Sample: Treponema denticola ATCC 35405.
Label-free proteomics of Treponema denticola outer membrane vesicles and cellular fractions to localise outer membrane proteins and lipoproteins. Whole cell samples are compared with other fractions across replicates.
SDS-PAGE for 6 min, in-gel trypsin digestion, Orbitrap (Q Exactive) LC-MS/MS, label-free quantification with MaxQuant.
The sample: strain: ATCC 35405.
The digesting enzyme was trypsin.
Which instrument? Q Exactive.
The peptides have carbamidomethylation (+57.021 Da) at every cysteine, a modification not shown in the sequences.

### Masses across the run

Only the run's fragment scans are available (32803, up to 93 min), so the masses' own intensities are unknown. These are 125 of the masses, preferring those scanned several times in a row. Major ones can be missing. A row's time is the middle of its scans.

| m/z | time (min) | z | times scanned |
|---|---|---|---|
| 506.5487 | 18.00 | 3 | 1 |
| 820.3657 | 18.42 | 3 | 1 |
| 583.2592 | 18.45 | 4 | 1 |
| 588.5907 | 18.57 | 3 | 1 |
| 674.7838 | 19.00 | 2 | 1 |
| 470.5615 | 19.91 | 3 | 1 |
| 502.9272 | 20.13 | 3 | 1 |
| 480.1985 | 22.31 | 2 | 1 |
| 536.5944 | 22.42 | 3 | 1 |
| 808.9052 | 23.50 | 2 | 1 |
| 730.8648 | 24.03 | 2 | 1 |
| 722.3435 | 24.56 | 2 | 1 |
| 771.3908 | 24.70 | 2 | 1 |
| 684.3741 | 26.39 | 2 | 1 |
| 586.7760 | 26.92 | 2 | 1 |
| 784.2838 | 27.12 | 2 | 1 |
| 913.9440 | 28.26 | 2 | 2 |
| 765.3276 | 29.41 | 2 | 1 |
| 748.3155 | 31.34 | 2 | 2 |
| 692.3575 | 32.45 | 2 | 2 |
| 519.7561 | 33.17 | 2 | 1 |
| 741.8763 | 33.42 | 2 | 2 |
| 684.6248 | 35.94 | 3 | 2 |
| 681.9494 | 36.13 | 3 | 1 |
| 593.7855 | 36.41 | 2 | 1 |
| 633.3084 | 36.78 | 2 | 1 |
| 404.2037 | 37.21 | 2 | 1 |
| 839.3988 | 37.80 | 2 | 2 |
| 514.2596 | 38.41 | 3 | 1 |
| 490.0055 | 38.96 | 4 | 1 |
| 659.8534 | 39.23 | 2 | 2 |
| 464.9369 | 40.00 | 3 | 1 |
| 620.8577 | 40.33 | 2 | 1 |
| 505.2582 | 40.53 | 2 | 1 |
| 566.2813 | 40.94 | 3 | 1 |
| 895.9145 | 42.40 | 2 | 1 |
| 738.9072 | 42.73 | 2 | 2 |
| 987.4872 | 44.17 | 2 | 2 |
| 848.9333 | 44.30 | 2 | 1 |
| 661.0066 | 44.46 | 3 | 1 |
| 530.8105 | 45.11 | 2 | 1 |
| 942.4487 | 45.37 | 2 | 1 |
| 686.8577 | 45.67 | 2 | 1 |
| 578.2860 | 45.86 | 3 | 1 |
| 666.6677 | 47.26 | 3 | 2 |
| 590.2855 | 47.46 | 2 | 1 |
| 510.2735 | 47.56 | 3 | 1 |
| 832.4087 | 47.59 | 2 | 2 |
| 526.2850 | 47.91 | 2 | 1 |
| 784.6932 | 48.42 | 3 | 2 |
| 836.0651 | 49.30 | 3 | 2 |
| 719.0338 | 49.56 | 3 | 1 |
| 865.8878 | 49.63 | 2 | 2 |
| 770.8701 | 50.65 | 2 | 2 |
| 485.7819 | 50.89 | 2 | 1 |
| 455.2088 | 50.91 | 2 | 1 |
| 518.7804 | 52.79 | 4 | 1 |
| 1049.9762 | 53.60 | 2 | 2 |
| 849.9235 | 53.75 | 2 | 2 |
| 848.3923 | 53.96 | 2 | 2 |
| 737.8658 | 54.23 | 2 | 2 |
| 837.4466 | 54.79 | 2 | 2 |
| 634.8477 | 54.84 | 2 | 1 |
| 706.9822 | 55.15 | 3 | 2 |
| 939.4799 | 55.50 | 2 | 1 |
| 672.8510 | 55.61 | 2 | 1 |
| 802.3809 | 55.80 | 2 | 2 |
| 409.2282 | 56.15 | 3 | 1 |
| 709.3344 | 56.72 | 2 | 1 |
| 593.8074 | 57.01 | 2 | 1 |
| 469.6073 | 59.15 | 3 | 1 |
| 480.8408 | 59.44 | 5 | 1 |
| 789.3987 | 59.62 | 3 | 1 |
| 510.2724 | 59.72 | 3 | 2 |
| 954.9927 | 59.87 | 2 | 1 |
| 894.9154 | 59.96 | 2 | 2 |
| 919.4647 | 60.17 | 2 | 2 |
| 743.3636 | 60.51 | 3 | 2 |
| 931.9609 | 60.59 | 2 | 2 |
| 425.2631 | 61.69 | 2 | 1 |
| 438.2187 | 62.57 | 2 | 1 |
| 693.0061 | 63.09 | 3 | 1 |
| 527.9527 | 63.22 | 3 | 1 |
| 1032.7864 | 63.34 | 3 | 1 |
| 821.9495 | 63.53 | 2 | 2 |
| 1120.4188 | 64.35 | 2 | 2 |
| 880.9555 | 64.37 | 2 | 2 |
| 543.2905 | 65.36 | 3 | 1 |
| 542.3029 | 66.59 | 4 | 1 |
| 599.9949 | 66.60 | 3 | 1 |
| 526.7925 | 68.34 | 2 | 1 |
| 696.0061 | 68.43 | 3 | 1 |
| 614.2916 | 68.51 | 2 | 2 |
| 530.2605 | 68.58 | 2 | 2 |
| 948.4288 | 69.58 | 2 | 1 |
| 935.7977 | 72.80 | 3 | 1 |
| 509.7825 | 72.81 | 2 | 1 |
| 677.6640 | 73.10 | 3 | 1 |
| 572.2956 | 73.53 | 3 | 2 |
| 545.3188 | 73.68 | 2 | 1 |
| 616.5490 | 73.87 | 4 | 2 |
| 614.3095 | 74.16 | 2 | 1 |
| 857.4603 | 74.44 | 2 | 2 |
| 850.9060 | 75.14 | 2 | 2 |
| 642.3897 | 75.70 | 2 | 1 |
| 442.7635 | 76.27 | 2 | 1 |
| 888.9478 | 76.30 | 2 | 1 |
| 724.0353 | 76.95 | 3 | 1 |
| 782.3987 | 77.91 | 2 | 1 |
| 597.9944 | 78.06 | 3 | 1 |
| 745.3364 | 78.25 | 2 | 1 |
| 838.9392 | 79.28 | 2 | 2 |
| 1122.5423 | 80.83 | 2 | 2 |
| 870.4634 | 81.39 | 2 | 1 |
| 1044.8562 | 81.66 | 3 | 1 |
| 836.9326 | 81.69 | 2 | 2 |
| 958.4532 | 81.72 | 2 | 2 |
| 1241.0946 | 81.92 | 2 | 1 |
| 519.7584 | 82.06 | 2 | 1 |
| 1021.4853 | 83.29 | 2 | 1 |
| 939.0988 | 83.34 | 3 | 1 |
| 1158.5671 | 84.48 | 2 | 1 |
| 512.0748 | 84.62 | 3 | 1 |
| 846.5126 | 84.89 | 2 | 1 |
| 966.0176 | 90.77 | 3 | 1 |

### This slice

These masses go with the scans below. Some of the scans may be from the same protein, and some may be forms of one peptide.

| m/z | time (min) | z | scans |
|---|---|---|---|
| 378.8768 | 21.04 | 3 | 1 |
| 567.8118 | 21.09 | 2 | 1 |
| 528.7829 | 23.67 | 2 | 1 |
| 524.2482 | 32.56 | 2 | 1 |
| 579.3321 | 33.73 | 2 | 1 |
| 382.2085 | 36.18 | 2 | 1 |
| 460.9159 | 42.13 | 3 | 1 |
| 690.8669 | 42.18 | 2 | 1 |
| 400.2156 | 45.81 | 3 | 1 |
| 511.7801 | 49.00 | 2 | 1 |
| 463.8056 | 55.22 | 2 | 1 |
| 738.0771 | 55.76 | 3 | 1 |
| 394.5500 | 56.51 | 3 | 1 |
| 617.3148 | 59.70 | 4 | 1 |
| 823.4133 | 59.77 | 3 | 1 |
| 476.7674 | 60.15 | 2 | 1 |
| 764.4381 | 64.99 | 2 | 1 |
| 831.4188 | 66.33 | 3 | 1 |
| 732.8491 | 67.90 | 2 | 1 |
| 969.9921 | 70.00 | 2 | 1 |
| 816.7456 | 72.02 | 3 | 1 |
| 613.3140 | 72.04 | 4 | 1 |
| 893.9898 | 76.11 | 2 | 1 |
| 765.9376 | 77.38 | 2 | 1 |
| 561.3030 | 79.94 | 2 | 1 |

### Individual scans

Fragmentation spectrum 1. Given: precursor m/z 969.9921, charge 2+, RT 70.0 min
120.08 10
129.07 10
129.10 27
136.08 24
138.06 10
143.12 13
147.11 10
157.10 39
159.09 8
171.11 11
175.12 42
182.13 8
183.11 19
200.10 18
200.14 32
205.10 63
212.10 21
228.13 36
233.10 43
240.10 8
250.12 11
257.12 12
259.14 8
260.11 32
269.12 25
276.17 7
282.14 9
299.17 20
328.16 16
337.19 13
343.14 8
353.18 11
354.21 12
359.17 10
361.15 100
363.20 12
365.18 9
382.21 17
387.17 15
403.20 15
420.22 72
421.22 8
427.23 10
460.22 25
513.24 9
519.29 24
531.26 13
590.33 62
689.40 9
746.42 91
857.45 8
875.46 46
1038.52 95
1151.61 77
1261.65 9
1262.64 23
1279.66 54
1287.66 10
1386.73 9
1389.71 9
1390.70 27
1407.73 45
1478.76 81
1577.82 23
Peptide candidates:
1. TMQVAQQLYEGVAVGSTR with an M+1 precursor: 99%
Source protein: DNA topoisomerase 1 (topA, Q73NE5)
Ion assignments:
y1	175.12
y2	276.17
y3	363.20
y4	420.22
y5	519.29
y6	590.33
y7	689.40
y8	746.42
y9	875.46
y10	1038.52
y11	1151.61
y12	1279.66
y13	1407.73
y14	1478.76
y15	1577.82
b2	233.10
b3	361.15
b4	460.22
b5	531.26
y2-NH3	259.14
y4-NH3	403.20
y9-H2O	857.45
y12-H2O	1261.65
y12-NH3	1262.64
y13-H2O	1389.71
y13-NH3	1390.70
b3-H2O	343.14
b5-H2O	513.24
a2	205.10
int. GV-CO	129.10
int. VA-CO	143.12
int. GV	157.10
int. VA	171.11
int. AQ	200.10
int. QV-CO	200.14
int. QV	228.13
int. QQ	257.12
int. MQ	260.11
int. QVA	299.17
int. AQQ	328.16
int. MQV	359.17
int. QVAQ	427.23
Imm-Y	136.08

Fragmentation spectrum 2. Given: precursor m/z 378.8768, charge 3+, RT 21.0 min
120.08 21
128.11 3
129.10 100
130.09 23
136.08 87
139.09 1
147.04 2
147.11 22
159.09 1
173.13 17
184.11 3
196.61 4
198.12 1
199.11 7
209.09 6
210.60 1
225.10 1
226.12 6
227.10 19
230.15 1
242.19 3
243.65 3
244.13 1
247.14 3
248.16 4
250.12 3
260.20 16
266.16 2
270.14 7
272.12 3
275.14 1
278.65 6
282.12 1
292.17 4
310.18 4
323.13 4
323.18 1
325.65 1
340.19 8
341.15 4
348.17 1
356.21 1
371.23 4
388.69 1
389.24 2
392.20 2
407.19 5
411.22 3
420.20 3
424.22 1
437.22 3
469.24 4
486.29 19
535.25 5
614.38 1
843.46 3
Peptide candidates:
1. YKDNKPELK: 99%
Source protein: DNA topoisomerase 1 (topA, Q73NE5)
Ion assignments:
y1	147.11
y2	260.20
y3	389.24
y4	486.29
y4^2	243.65
y5	614.38
y7	843.46
b2	292.17
b3	407.19
y1-H2O	129.10
y1-NH3	130.09
y2-H2O	242.19
y3-H2O	371.23
y6-NH3^2	356.21
b2-NH3	275.14
int. PE-CO	199.11
int. PE-H2O	209.09
int. PE	227.10
int. KD	244.13
int. PEL	340.19
int. NKPE	469.24
Imm-Y	136.08

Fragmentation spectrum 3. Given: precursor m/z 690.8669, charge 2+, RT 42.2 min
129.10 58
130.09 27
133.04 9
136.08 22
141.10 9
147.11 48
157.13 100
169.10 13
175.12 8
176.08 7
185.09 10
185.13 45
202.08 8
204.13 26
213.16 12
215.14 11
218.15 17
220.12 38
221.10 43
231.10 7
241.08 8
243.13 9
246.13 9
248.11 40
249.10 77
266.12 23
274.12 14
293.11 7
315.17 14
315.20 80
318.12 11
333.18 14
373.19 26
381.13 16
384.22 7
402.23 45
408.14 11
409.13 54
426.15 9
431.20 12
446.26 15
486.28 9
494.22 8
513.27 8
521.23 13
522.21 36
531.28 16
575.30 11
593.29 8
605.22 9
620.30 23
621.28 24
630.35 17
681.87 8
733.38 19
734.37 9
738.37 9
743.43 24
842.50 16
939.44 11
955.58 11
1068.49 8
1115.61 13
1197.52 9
Peptide candidates:
1. QHCLVIVESPAK: 99%
Source protein: DNA topoisomerase 1 (topA, Q73NE5)
Ion assignments:
y1	147.11
y2	218.15
y3	315.20
y4	402.23
y5	531.28
y6	630.35
y7	743.43
y8	842.50
y9	955.58
y10	1115.61
b2	266.12
b3	426.15
y1-H2O	129.10
y1-NH3	130.09
y4-H2O	384.22
y5-H2O	513.27
b2-H2O	248.11
b2-NH3	249.10
b3-H2O	408.14
b3-NH3	409.13
b4-H2O	521.23
b4-NH3	522.21
b5-H2O	620.30
b5-NH3	621.28
b6-H2O	733.38
b6-NH3	734.37
parent-H2O^2	681.87
int. PA-CO	141.10
int. PA	169.10
int. SP	185.09
int. LV	213.16
int. CL-CO	246.13
int. CL	274.12
int. CLV	373.19
int. CLVI	486.28
Imm-C(cam)	133.04

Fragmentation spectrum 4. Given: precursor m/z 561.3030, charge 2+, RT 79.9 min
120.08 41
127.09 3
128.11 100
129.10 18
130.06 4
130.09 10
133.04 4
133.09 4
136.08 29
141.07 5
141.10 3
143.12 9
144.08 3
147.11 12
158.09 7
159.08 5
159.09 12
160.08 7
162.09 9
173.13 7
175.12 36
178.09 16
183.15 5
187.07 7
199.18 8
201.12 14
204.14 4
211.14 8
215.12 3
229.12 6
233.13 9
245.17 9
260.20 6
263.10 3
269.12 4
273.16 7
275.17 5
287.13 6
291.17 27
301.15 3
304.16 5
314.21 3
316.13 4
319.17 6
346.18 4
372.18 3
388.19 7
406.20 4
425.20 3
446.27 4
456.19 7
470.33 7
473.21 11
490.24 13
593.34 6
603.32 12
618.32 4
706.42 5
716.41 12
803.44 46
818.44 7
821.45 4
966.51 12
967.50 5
Peptide candidates:
1. [+42.0106]-LYSLIWER: 85%
2. none of these: 15%
Source protein: DNA topoisomerase 1 (topA, Q73NE5)
Ion assignments:
y1	175.12
y2	304.16
y3	490.24
y4	603.32
y5	716.41
y6	803.44
y7	966.51
b2	319.17
b3	406.20
b6	818.44
y1-NH3	158.09
y2-NH3	287.13
y3-NH3	473.21
b2-H2O	301.15
b3-H2O	388.19
a1	128.11
a2	291.17
int. SL-CO	173.13
int. SL	201.12
int. SLI	314.21
int. WE	316.13
Imm-Y	136.08
Imm-W	159.09

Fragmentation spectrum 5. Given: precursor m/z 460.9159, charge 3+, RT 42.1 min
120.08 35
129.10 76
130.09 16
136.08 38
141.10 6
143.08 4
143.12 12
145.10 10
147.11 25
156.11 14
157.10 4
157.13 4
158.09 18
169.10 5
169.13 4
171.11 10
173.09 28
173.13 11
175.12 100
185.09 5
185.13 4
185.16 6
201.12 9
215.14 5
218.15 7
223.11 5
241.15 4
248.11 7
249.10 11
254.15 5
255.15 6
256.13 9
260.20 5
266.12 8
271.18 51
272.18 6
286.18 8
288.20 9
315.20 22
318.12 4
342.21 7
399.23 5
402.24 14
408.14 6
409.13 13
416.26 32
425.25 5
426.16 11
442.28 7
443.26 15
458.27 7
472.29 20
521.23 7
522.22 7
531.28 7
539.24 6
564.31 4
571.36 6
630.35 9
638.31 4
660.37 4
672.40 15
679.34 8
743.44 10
Same neutral mass as scan 3, in a different charge state and at about the same time. The peaks in common include that scan's b3, y1, y2, y3, y4, y5, y6 and y7.
Peptide candidates:
1. QHCLVIVESPAK: 99%
Source protein: DNA topoisomerase 1 (topA, Q73NE5)
Ion assignments:
y1	147.11
y2	218.15
y3	315.20
y4	402.24
y5	531.28
y6	630.35
y7	743.44
b2	266.12
b3	426.16
b4	539.24
b5	638.31
y1-H2O	129.10
y1-NH3	130.09
y2-NH3	201.12
b2-H2O	248.11
b2-NH3	249.10
b3-H2O	408.14
b3-NH3	409.13
b4-H2O	521.23
b4-NH3	522.22
int. SPA	256.13

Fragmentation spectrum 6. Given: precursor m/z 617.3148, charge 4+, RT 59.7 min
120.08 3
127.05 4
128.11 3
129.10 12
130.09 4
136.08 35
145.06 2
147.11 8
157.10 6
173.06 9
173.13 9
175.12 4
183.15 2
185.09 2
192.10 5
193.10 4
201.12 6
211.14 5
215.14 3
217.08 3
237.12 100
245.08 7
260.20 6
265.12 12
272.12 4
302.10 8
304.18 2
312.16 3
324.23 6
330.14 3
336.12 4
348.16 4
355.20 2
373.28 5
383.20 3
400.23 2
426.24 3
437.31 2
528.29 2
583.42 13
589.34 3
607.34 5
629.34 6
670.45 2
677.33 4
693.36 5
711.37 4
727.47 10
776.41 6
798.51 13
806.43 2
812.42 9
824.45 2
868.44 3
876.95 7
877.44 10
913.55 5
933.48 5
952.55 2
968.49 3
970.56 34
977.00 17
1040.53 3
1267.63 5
Peptide candidates:
1. VGDEISIESLRPEQHFTQGPAR: 99%
Source protein: DNA topoisomerase 1 (topA, Q73NE5)
Ion assignments:
y1	175.12
y4	400.23
y5	528.29
y6	629.34
y7	776.41
y11	1267.63
y14^2	812.42
y15^2	876.95
y16^2	933.48
y17^2	977.00
b2	157.10
b3	272.12
y4-NH3	383.20
y15-NH3^2	868.44
y17-NH3^2	968.49
a2	129.10
int. GDE	302.10
Imm-F	120.08
y15^2+i	877.44
Another precursor seems to contribute: TYGDAGSPLLLK, charge 2, m/z 617.84; its peaks: y1 147.11, y2 260.20, b2 265.12, y3 373.28, y5 583.42, y6 670.45, y7 727.47, y8 798.51, y10 970.56

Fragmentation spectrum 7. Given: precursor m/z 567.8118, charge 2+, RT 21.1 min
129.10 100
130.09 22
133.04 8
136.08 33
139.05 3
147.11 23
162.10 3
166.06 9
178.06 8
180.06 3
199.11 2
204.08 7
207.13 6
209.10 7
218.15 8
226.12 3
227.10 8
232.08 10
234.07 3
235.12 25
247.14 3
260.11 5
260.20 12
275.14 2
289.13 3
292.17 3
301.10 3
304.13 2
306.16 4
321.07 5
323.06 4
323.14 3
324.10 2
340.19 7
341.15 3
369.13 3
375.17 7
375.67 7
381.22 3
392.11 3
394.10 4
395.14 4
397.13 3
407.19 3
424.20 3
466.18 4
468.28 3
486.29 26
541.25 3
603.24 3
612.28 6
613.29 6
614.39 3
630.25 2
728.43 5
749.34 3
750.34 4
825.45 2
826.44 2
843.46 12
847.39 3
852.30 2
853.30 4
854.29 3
The same neutral mass as scan 2, at another charge and at about the same time. Recurring here: scan 2's b2, b3, y1, y2, y4, y5 and y7.
Peptide candidates:
1. YKDNKPELK: 99%
Source protein: DNA topoisomerase 1 (topA, Q73NE5)
Ion assignments:
y1	147.11
y2	260.20
y4	486.29
y5	614.39
y6	728.43
y7	843.46
b2	292.17
b3	407.19
y1-H2O	129.10
y1-NH3	130.09
y4-H2O	468.28
y7-H2O	825.45
b2-NH3	275.14
int. PEL	340.19
Imm-Y	136.08

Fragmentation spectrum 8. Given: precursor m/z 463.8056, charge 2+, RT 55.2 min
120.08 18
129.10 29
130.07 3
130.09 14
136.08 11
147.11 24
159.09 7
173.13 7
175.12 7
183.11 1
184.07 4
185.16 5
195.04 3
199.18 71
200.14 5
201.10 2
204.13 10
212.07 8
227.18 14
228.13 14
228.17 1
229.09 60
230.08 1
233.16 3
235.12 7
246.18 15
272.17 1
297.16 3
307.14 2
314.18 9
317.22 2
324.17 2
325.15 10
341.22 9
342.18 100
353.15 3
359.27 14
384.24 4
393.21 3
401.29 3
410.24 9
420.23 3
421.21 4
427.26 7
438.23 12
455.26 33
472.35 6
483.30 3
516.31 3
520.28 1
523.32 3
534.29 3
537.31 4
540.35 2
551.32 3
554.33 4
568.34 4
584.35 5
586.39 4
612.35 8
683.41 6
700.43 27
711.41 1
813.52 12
Peptide candidates:
1. IINNLLVK: 99%
Source protein: DNA topoisomerase 1 (topA, Q73NE5)
Ion assignments:
y1	147.11
y2	246.18
y3	359.27
y4	472.35
y5	586.39
y6	700.43
y7	813.52
b2	227.18
b3	341.22
b4	455.26
b5	568.34
y1-H2O	129.10
y1-NH3	130.09
y2-H2O	228.17
y6-NH3	683.41
b4-NH3	438.23
b5-NH3	551.32
a2	199.18
a4	427.26
a5	540.35
int. IN-CO	200.14
int. NN-CO	201.10
int. IN	228.13
int. NN	229.09
int. INN	342.18

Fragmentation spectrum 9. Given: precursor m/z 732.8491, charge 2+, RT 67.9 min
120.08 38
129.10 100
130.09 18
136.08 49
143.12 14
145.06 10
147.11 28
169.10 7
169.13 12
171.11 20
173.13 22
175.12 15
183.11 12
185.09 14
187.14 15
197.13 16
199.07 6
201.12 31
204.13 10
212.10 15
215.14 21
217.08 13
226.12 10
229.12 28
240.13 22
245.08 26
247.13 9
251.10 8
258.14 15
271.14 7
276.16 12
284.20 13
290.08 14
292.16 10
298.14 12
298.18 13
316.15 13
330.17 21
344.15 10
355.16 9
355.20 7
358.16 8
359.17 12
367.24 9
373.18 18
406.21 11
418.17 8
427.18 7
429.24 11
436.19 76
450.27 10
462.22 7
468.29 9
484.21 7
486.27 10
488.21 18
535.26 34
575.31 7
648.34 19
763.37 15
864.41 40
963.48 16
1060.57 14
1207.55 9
Peptide candidates:
1. GSLDEVTDIVCEK: 99%
Source protein: DNA topoisomerase 1 (topA, Q73NE5)
Ion assignments:
y1	147.11
y2	276.16
y3	436.19
y4	535.26
y5	648.34
y6	763.37
y7	864.41
y8	963.48
y10	1207.55
b2	145.06
b3	258.14
y1-H2O	129.10
y1-NH3	130.09
y3-H2O	418.17
y6-H2O^2	373.18
b3-H2O	240.13
b4-H2O	355.16
b5-H2O	484.21
int. SLD-H2O	298.14
int. SLD	316.15
int. EVT	330.17
int. DEV	344.15
int. LDE	358.16
int. VTDI	429.24
int. DIVC	488.21

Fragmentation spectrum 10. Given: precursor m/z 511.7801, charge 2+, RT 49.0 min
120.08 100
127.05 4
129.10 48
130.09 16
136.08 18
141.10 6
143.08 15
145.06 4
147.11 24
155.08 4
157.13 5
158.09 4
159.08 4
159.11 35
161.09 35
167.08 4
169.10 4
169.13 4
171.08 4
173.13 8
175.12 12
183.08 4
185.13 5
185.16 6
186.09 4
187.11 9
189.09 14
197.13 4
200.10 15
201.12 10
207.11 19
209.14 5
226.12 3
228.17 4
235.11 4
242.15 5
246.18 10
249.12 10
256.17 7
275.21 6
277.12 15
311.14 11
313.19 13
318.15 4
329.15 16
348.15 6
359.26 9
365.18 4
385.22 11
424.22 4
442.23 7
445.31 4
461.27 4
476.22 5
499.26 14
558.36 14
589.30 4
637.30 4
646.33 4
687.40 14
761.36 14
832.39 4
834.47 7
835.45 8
Peptide candidates:
1. TSFEAQLVK: 99%
Source protein: DNA topoisomerase 1 (topA, Q73NE5)
Ion assignments:
y1	147.11
y2	246.18
y3	359.26
y5	558.36
y6	687.40
y7	834.47
b2	189.09
y1-H2O	129.10
y1-NH3	130.09
y2-H2O	228.17
b2-H2O	171.08
b3-H2O	318.15
a2	161.09
int. EAQ-H2O	311.14
int. AQL	313.19
int. EAQ	329.15
int. FEA	348.15
int. EAQL	442.23
int. FEAQ	476.22
Imm-F	120.08

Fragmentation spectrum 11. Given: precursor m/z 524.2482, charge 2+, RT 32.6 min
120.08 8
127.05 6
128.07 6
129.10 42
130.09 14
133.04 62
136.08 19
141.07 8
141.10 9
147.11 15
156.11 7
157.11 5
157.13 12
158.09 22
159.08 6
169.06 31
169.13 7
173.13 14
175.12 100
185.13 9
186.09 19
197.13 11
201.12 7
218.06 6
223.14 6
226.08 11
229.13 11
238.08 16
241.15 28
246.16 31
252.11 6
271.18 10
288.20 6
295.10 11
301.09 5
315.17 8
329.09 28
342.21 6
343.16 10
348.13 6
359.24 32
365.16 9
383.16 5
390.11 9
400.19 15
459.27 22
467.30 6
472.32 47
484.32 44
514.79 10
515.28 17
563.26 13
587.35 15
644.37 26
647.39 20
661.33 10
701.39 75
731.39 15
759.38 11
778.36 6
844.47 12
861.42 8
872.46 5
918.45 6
Peptide candidates:
1. EGCGGDIIAR: 99%
Source protein: DNA topoisomerase 1 (topA, Q73NE5)
Ion assignments:
y1	175.12
y2	246.16
y3	359.24
y4	472.32
y5	587.35
y6	644.37
y7	701.39
y8	861.42
y9	918.45
y1-H2O	157.11
y1-NH3	158.09
y2-NH3	229.13
y3-NH3	342.21
b2-H2O	169.06
b3-H2O	329.09
a2	159.08
int. IA-CO	157.13
int. IA	185.13
int. GC	218.06
int. GGDI	343.16
int. CGGD	390.11
Imm-C(cam)	133.04

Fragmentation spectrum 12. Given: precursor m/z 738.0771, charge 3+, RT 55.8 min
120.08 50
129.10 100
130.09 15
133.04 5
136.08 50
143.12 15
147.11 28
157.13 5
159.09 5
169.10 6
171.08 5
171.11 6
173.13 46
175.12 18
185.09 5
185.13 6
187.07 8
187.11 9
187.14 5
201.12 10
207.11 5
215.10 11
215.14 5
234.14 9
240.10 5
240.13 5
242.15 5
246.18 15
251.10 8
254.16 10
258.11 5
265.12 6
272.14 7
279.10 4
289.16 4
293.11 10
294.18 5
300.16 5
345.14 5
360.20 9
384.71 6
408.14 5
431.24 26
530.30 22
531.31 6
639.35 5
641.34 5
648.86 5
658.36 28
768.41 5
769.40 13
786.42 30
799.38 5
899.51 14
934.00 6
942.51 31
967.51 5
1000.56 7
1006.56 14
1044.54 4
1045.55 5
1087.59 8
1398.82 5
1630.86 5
Peptide candidates:
1. SIKPRPPFTTSTLQQVAANR: 99%
Source protein: DNA topoisomerase 1 (topA, Q73NE5)
Ion assignments:
y1	175.12
y2	289.16
y3	360.20
y4	431.24
y5	530.30
y6	658.36
y7	786.42
y8	899.51
y9	1000.56
y10	1087.59
y15	1630.86
y17^2	942.51
y18^2	1006.56
b2	201.12
y2-NH3	272.14
y6-NH3	641.34
y7-NH3	769.40
y17-NH3^2	934.00
a2	173.13
int. VA-CO	143.12
int. VA	171.11
int. TL-CO	187.14
int. TL	215.14
int. LQ	242.15
int. PR	254.16
Imm-F	120.08

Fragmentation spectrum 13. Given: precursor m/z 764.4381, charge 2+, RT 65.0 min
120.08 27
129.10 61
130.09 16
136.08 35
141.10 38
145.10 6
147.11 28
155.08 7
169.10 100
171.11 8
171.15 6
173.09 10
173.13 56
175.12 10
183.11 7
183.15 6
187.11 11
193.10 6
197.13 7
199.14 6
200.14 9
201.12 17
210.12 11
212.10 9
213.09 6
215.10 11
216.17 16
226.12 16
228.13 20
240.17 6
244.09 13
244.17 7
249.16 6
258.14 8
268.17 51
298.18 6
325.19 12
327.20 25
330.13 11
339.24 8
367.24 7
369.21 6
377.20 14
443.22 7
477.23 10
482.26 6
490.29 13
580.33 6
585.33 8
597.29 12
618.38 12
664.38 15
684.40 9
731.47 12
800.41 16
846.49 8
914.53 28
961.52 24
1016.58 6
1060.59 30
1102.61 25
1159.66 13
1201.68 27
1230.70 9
Peptide candidates:
1. SLPAVVDDIKITEK: 99%
Source protein: DNA topoisomerase 1 (topA, Q73NE5)
Ion assignments:
y1	147.11
y3	377.20
y4	490.29
y5	618.38
y6	731.47
y7	846.49
y8	961.52
y9	1060.59
y10	1159.66
y10^2	580.33
y11	1230.70
y12^2	664.38
b2	201.12
b3	298.18
b4	369.21
y1-H2O	129.10
y1-NH3	130.09
y2-H2O	258.14
b2-H2O	183.11
a2	173.13
int. PAV	268.17
int. VDD	330.13
int. PAVV	367.24
int. VDDI	443.22
int. PAVVD	482.26
int. PAVVDD	597.29

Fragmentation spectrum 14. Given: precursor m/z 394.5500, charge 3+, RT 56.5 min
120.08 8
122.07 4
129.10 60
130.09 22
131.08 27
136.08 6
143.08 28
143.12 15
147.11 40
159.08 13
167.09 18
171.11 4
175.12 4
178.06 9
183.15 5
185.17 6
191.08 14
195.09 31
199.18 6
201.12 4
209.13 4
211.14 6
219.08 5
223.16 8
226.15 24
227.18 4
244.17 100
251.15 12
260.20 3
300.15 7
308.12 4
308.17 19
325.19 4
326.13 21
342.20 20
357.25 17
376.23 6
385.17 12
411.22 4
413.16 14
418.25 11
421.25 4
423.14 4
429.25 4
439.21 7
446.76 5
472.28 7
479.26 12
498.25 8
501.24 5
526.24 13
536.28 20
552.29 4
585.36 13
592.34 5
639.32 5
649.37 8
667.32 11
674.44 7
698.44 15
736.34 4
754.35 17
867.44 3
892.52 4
Peptide candidates:
1. ASMGHLIDLPK: 99%
Source protein: DNA topoisomerase 1 (topA, Q73NE5)
Ion assignments:
y1	147.11
y2	244.17
y3	357.25
y4	472.28
y5	585.36
y6	698.44
y7^2	418.25
y8	892.52
y8^2	446.76
b2	159.08
y1-H2O	129.10
y1-NH3	130.09
y2-H2O	226.15
a2	131.08
int. GHL	308.17
int. MGH	326.13
int. LID	342.20
int. SMGH	413.16
int. GHLI	421.25
int. MGHL	439.21
int. HLID	479.26

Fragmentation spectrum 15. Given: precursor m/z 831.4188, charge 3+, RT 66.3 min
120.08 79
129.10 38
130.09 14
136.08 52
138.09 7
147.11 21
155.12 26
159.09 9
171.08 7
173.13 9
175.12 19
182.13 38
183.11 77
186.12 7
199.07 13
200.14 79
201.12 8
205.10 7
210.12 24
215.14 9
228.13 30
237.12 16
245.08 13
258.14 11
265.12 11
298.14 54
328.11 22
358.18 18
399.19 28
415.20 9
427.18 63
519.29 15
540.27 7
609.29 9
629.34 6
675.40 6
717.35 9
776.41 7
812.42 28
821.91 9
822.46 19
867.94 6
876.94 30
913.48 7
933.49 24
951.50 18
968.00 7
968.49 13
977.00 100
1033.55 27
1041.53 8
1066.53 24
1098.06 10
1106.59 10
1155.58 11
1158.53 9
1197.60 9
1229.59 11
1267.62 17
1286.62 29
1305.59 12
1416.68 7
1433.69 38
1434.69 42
Compared with scan 6, this peptide measures about 26.00 Da heavier. Shared peaks include scan 6's y1, y6, y7, y11, y14^2, y15^2, y16^2 and y17^2.
Peptide candidates:
1. [+26.0157]-VGDEISIESLRPEQHFTQGPAR: 85%
2. none of these: 15%
Source protein: DNA topoisomerase 1 (topA, Q73NE5)
Ion assignments:
y1	175.12
y6	629.34
y7	776.41
y9	1041.53
y11	1267.62
y14^2	812.42
y15^2	876.94
y16^2	933.49
y17^2	977.00
y18^2	1033.55
y19^2	1098.06
y20^2	1155.58
b2	183.11
b3	298.14
b4	427.18
b5	540.27
y15-H2O^2	867.94
y17-H2O^2	968.00
y17-NH3^2	968.49
b6-H2O	609.29
b19-H2O^2	1066.53
a2	155.12
a4	399.19
int. IS-CO	173.13
int. IS	201.12
int. DE	245.08
Imm-F	120.08

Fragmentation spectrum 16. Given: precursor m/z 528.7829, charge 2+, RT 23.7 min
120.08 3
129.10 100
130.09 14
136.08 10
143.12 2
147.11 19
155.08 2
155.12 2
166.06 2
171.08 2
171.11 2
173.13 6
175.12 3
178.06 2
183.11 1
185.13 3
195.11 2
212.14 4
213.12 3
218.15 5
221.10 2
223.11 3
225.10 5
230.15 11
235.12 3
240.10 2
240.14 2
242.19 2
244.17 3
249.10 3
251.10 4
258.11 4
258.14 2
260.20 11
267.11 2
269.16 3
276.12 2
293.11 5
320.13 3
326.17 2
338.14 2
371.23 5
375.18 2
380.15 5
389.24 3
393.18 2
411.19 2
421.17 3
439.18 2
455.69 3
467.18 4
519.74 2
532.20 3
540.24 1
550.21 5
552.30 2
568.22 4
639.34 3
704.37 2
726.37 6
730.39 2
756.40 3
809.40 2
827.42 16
Peptide candidates:
1. TKTSSYEIK: 99%
Source protein: DNA topoisomerase 1 (topA, Q73NE5)
Ion assignments:
y1	147.11
y2	260.20
y3	389.24
y4	552.30
y5	639.34
y6	726.37
y7	827.42
b2	230.15
y1-H2O	129.10
y1-NH3	130.09
y2-H2O	242.19
y3-H2O	371.23
y7-H2O	809.40
b2-H2O	212.14
b2-NH3	213.12
int. TSS-H2O	258.11
int. TSS	276.12
int. SSY-H2O	320.13
int. SSY	338.14
int. SYE	380.15
int. TSSY	439.18
int. SSYE	467.18
Imm-Y	136.08

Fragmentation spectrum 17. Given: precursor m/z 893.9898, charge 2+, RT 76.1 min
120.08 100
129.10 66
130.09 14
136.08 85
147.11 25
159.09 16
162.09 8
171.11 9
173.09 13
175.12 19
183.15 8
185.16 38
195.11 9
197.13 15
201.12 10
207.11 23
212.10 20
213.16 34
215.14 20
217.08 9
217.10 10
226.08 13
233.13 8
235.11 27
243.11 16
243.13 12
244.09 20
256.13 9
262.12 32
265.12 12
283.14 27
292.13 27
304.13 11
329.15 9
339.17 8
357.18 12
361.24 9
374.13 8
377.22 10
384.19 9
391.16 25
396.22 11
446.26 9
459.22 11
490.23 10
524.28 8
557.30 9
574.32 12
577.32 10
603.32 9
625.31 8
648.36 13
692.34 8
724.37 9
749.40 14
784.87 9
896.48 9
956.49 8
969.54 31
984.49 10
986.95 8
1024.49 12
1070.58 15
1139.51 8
Peptide candidates:
1. IVFNEITPNAIQEAVK with an M+1 precursor: 90%
Source protein: DNA topoisomerase 1 (topA, Q73NE5)
Ion assignments:
y1	147.11
y4	446.26
y5	574.32
y9	969.54
y10	1070.58
b2	213.16
b5	603.32
y1-H2O	129.10
y1-NH3	130.09
y5-NH3	557.30
b8-H2O	896.48
a2	185.16
int. PNA	283.14
int. QEA	329.15
int. NEI-H2O	339.17
int. NEI	357.18
int. TPNA	384.19
int. FNE	391.16
int. PNAI	396.22
int. VFNE	490.23
int. PNAIQ	524.28
Imm-F	120.08

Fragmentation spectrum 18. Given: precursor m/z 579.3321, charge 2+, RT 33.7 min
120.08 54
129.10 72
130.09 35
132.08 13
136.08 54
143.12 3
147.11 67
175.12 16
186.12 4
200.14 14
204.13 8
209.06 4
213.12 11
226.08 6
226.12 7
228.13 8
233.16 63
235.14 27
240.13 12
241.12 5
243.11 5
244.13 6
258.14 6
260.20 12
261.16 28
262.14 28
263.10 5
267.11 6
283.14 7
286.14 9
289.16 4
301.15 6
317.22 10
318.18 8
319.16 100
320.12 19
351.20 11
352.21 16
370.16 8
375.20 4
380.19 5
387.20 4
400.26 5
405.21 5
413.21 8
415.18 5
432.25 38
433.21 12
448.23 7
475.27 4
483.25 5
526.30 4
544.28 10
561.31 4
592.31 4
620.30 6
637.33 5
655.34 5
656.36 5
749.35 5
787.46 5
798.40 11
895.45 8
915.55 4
Peptide candidates:
1. NQKEVDAIIK: 90%
Source protein: DNA topoisomerase 1 (topA, Q73NE5)
Ion assignments:
y1	147.11
y2	260.20
y7	787.46
y8	915.55
b2	243.11
y1-H2O	129.10
y1-NH3	130.09
b2-NH3	226.08

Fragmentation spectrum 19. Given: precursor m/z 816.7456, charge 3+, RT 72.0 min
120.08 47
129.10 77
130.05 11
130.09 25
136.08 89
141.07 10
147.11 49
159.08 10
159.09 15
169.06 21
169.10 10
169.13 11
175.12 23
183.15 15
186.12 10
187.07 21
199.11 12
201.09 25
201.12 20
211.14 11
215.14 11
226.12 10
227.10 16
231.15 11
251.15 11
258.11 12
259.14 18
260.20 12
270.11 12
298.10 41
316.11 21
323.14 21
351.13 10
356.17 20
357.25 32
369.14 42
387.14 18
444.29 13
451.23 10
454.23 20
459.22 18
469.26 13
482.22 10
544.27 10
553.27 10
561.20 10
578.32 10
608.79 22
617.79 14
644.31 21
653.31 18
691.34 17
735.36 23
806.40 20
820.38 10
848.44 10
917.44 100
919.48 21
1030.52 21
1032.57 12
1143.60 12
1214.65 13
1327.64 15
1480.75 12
Peptide candidates:
1. EGEAIAFHLHEALLPECSSPIK: 99%
Source protein: DNA topoisomerase 1 (topA, Q73NE5)
Ion assignments:
y1	147.11
y2	260.20
y3	357.25
y4	444.29
y6	691.34
y7	820.38
y8	917.44
y8^2	459.22
y9	1030.52
y10	1143.60
y11	1214.65
y13	1480.75
b2	187.07
b3	316.11
b11^2	617.79
b12^2	653.31
y1-H2O	129.10
y1-NH3	130.09
b2-H2O	169.06
b3-H2O	298.10
b4-H2O	369.14
b5-H2O	482.22
b10-H2O^2	544.27
b11-H2O^2	608.79
b12-H2O^2	644.31
a2	159.08
int. LP-CO	183.15
int. PE-CO	199.11
int. EA	201.09
int. LP	211.14
int. PE	227.10
int. HL	251.15
int. GEA	258.11
int. AFH	356.17
int. LHEA	451.23
int. IAFH	469.26
int. PECSS	561.20
Imm-F	120.08

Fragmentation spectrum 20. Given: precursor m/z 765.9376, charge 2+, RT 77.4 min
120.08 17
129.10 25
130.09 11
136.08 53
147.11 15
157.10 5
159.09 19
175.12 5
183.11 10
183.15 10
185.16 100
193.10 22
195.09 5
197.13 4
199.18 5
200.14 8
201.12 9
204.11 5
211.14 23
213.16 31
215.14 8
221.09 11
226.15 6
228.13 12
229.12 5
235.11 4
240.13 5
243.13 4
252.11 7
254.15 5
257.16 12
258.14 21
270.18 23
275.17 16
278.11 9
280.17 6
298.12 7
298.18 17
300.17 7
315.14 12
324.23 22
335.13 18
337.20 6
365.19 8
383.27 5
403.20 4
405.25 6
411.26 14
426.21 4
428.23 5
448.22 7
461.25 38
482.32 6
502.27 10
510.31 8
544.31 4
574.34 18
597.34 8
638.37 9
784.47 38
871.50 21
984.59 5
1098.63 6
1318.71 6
Peptide candidates:
1. LVGYNLSPLLWQK: 99%
Source protein: DNA topoisomerase 1 (topA, Q73NE5)
Ion assignments:
y1	147.11
y2	275.17
y3	461.25
y4	574.34
y6	784.47
y7	871.50
y8	984.59
y9	1098.63
y11	1318.71
b2	213.16
b3	270.18
y1-H2O	129.10
y1-NH3	130.09
y2-H2O	257.16
y2-NH3	258.14
a2	185.16
int. VG	157.10
int. LS-H2O	183.11
int. PL-CO	183.15
int. GY-CO	193.10
int. NL-CO	200.14
int. LS	201.12
int. PL	211.14
int. GY	221.09
int. NL	228.13
int. YN	278.11
int. LSP-H2O	280.17
int. LSP	298.18
int. LW	300.17
int. PLL	324.23
int. GYN	335.13
int. LSPL	411.26
int. LWQ	428.23
int. GYNL	448.22
int. PLLW	510.31
Imm-Y	136.08
Imm-W	159.09

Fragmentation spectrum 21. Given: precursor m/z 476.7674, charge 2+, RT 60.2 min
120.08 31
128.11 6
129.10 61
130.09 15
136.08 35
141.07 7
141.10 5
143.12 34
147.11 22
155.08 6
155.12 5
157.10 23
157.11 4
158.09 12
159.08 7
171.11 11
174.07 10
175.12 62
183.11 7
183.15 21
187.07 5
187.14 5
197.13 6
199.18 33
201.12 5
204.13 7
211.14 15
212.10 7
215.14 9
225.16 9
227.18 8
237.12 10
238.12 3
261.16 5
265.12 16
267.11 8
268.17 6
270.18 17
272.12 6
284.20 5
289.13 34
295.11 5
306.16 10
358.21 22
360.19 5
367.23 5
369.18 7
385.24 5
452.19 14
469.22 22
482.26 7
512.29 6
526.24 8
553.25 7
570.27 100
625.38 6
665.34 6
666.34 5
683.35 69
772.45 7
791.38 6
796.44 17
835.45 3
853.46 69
Peptide candidates:
1. VGLITYMR: 99%
Source protein: DNA topoisomerase 1 (topA, Q73NE5)
Ion assignments:
y1	175.12
y2	306.16
y3	469.22
y4	570.27
y5	683.35
y6	796.44
y7	853.46
b2	157.10
b3	270.18
y1-H2O	157.11
y1-NH3	158.09
y2-NH3	289.13
y3-NH3	452.19
y4-NH3	553.25
y5-H2O	665.34
y7-H2O	835.45
a2	129.10
int. GL-CO	143.12
int. GL	171.11
int. IT-CO	187.14
int. IT-H2O	197.13
int. LI-CO	199.18
int. IT	215.14
int. LI	227.18
int. TY-CO	237.12
int. TY	265.12
int. YM-CO	267.11
int. GLI	284.20
int. YM	295.11
int. GLIT	385.24
Imm-Y	136.08

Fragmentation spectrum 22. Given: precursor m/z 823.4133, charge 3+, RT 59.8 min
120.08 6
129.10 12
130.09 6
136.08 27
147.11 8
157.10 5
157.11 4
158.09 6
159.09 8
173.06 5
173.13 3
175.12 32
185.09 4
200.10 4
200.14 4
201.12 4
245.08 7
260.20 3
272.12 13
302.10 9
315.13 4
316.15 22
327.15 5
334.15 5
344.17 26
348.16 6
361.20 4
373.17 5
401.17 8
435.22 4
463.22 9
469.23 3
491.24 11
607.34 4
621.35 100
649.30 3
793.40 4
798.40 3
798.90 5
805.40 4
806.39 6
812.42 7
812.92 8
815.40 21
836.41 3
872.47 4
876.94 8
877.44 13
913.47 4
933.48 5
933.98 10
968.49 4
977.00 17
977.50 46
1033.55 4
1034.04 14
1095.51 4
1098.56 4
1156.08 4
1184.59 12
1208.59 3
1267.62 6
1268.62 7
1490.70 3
Peptide candidates:
1. VGDEISIESLRPEQ[+0.9840]HFTQGPAR with an M+1 precursor: 75%
2. VGDEISIESLRPEQHFTQGPAR with an M+2 precursor: 10%
3. none of these: 15%
Deamidation and a 13C precursor both add about 1 Da.
Source protein: DNA topoisomerase 1 (topA, Q73NE5)
Ion assignments (top candidate):
y1	175.12
y8	913.47
y11	1268.62
y14^2	812.92
y15^2	877.44
y16^2	933.98
y17^2	977.50
y18^2	1034.04
y19^2	1098.56
y20^2	1156.08
y21^2	1184.59
b2	157.10
b3	272.12
b4	401.17
y1-H2O	157.11
y1-NH3	158.09
y17-H2O^2	968.49
a2	129.10
a4	373.17
int. GDE	302.10
Imm-F	120.08

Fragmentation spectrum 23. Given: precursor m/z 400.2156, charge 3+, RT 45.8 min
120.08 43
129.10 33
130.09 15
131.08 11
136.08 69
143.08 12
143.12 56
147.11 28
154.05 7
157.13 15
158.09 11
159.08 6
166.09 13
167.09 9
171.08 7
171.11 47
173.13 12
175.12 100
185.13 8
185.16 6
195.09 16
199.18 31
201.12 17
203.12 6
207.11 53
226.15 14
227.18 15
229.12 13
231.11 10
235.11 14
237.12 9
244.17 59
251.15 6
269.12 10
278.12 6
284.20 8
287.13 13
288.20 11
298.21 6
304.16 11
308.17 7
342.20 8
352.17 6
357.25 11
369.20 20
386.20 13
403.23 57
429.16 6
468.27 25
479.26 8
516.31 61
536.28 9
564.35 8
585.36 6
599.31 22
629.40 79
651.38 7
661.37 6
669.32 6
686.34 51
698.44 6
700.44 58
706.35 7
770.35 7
Peptide candidates:
1. ASM[+15.9949]GHLIDLPK with an M+1 precursor: 85%
2. none of these: 15%
Source protein: DNA topoisomerase 1 (topA, Q73NE5)
Ion assignments:
y1	147.11
y2	244.17
y3	357.25
y5	585.36
y6	698.44
b2	159.08
y1-H2O	129.10
y1-NH3	130.09
y2-H2O	226.15
a2	131.08

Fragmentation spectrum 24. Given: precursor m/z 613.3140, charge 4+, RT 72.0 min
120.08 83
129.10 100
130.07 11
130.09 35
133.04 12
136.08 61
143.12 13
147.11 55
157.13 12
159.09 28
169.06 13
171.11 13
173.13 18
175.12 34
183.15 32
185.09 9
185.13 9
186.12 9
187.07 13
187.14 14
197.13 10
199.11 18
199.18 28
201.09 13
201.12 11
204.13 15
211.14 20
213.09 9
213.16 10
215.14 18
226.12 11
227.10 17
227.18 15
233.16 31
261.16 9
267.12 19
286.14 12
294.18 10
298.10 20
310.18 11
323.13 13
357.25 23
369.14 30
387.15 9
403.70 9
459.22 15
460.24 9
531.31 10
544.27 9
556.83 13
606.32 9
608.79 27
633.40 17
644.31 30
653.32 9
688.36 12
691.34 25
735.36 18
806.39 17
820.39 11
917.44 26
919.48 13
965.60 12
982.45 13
Peptide candidates:
1. EGEAIAFHLHEALLPECSSPIK with an M+2 precursor: 90%
Source protein: DNA topoisomerase 1 (topA, Q73NE5)
Ion assignments:
y1	147.11
y3	357.25
y5	531.31
y6	691.34
y7	820.39
y8	917.44
y8^2	459.22
b2	187.07
b4	387.15
b12^2	653.32
y1-H2O	129.10
y1-NH3	130.09
b2-H2O	169.06
b3-H2O	298.10
b4-H2O	369.14
b10-H2O^2	544.27
b11-H2O^2	608.79
b12-H2O^2	644.31
Imm-F	120.08
Imm-C(cam)	133.04

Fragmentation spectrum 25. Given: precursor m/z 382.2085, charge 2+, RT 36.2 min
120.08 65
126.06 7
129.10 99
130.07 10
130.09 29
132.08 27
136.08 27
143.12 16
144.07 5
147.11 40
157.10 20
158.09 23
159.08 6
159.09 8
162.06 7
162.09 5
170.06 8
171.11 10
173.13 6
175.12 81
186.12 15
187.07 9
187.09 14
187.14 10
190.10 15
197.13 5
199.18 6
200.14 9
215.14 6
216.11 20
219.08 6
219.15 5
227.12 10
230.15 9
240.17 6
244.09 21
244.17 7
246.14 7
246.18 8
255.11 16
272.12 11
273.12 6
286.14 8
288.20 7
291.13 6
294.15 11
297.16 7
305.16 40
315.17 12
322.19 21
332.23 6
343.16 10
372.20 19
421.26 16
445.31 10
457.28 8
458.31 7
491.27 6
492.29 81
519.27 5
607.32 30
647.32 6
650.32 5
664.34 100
Peptide candidates:
1. VGDAVFR: 99%
Source protein: DNA topoisomerase 1 (topA, Q73NE5)
Ion assignments:
y1	175.12
y2	322.19
y3	421.26
y4	492.29
y5	607.32
y6	664.34
b2	157.10
b3	272.12
b4	343.16
y1-NH3	158.09
y2-NH3	305.16
y6-NH3	647.32
a2	129.10
a4	315.17
int. AV-CO	143.12
int. DA-CO	159.08
int. AV	171.11
int. DA	187.07
int. GDA	244.09
int. DAV	286.14
Imm-F	120.08

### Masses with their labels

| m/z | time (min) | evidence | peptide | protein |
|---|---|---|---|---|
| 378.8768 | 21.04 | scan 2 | YKDNKPELK | topA |
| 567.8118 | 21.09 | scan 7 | YKDNKPELK | topA |
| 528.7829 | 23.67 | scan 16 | TKTSSYEIK | topA |
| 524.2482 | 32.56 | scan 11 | EGCGGDIIAR | topA |
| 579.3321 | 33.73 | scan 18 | NQKEVDAIIK | topA |
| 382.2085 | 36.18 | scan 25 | VGDAVFR | topA |
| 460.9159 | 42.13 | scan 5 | QHCLVIVESPAK | topA |
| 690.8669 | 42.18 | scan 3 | QHCLVIVESPAK | topA |
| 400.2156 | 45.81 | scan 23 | ASM[+15.9949]GHLIDLPK with an M+1 precursor | topA |
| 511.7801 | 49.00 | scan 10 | TSFEAQLVK | topA |
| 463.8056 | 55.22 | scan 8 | IINNLLVK | topA |
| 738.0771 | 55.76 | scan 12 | SIKPRPPFTTSTLQQVAANR | topA |
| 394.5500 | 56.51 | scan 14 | ASMGHLIDLPK | topA |
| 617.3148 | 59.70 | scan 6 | VGDEISIESLRPEQHFTQGPAR | topA |
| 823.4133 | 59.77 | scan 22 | VGDEISIESLRPEQ[+0.9840]HFTQGPAR with an M+1 precursor (uncertain) | topA |
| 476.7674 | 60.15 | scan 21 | VGLITYMR | topA |
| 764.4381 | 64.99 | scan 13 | SLPAVVDDIKITEK | topA |
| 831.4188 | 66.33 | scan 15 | [+26.0157]-VGDEISIESLRPEQHFTQGPAR | topA |
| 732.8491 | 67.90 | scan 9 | GSLDEVTDIVCEK | topA |
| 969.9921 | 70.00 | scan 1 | TMQVAQQLYEGVAVGSTR with an M+1 precursor | topA |
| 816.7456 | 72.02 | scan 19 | EGEAIAFHLHEALLPECSSPIK | topA |
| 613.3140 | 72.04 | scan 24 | EGEAIAFHLHEALLPECSSPIK with an M+2 precursor | topA |
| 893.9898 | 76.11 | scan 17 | IVFNEITPNAIQEAVK with an M+1 precursor | topA |
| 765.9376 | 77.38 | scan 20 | LVGYNLSPLLWQK | topA |
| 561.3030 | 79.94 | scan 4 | [+42.0106]-LYSLIWER | topA |

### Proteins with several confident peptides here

- Scans 1, 2, 3, 4, 5, 6, 7, 8, 9, 10, 11, 12, 13, 14, 15, 16, 17, 18, 19, 20, 21, 22, 23, 24 and 25: 19 peptides of DNA topoisomerase 1 (topA, Q73NE5). These scans cover residues 20-31, 47-57, 104-125, 127-142, 164-176, 221-248, 252-285, 293-318, 387-394, 405-420, 453-474, 523-530, 585-597 and 635-644 of its 721 residues.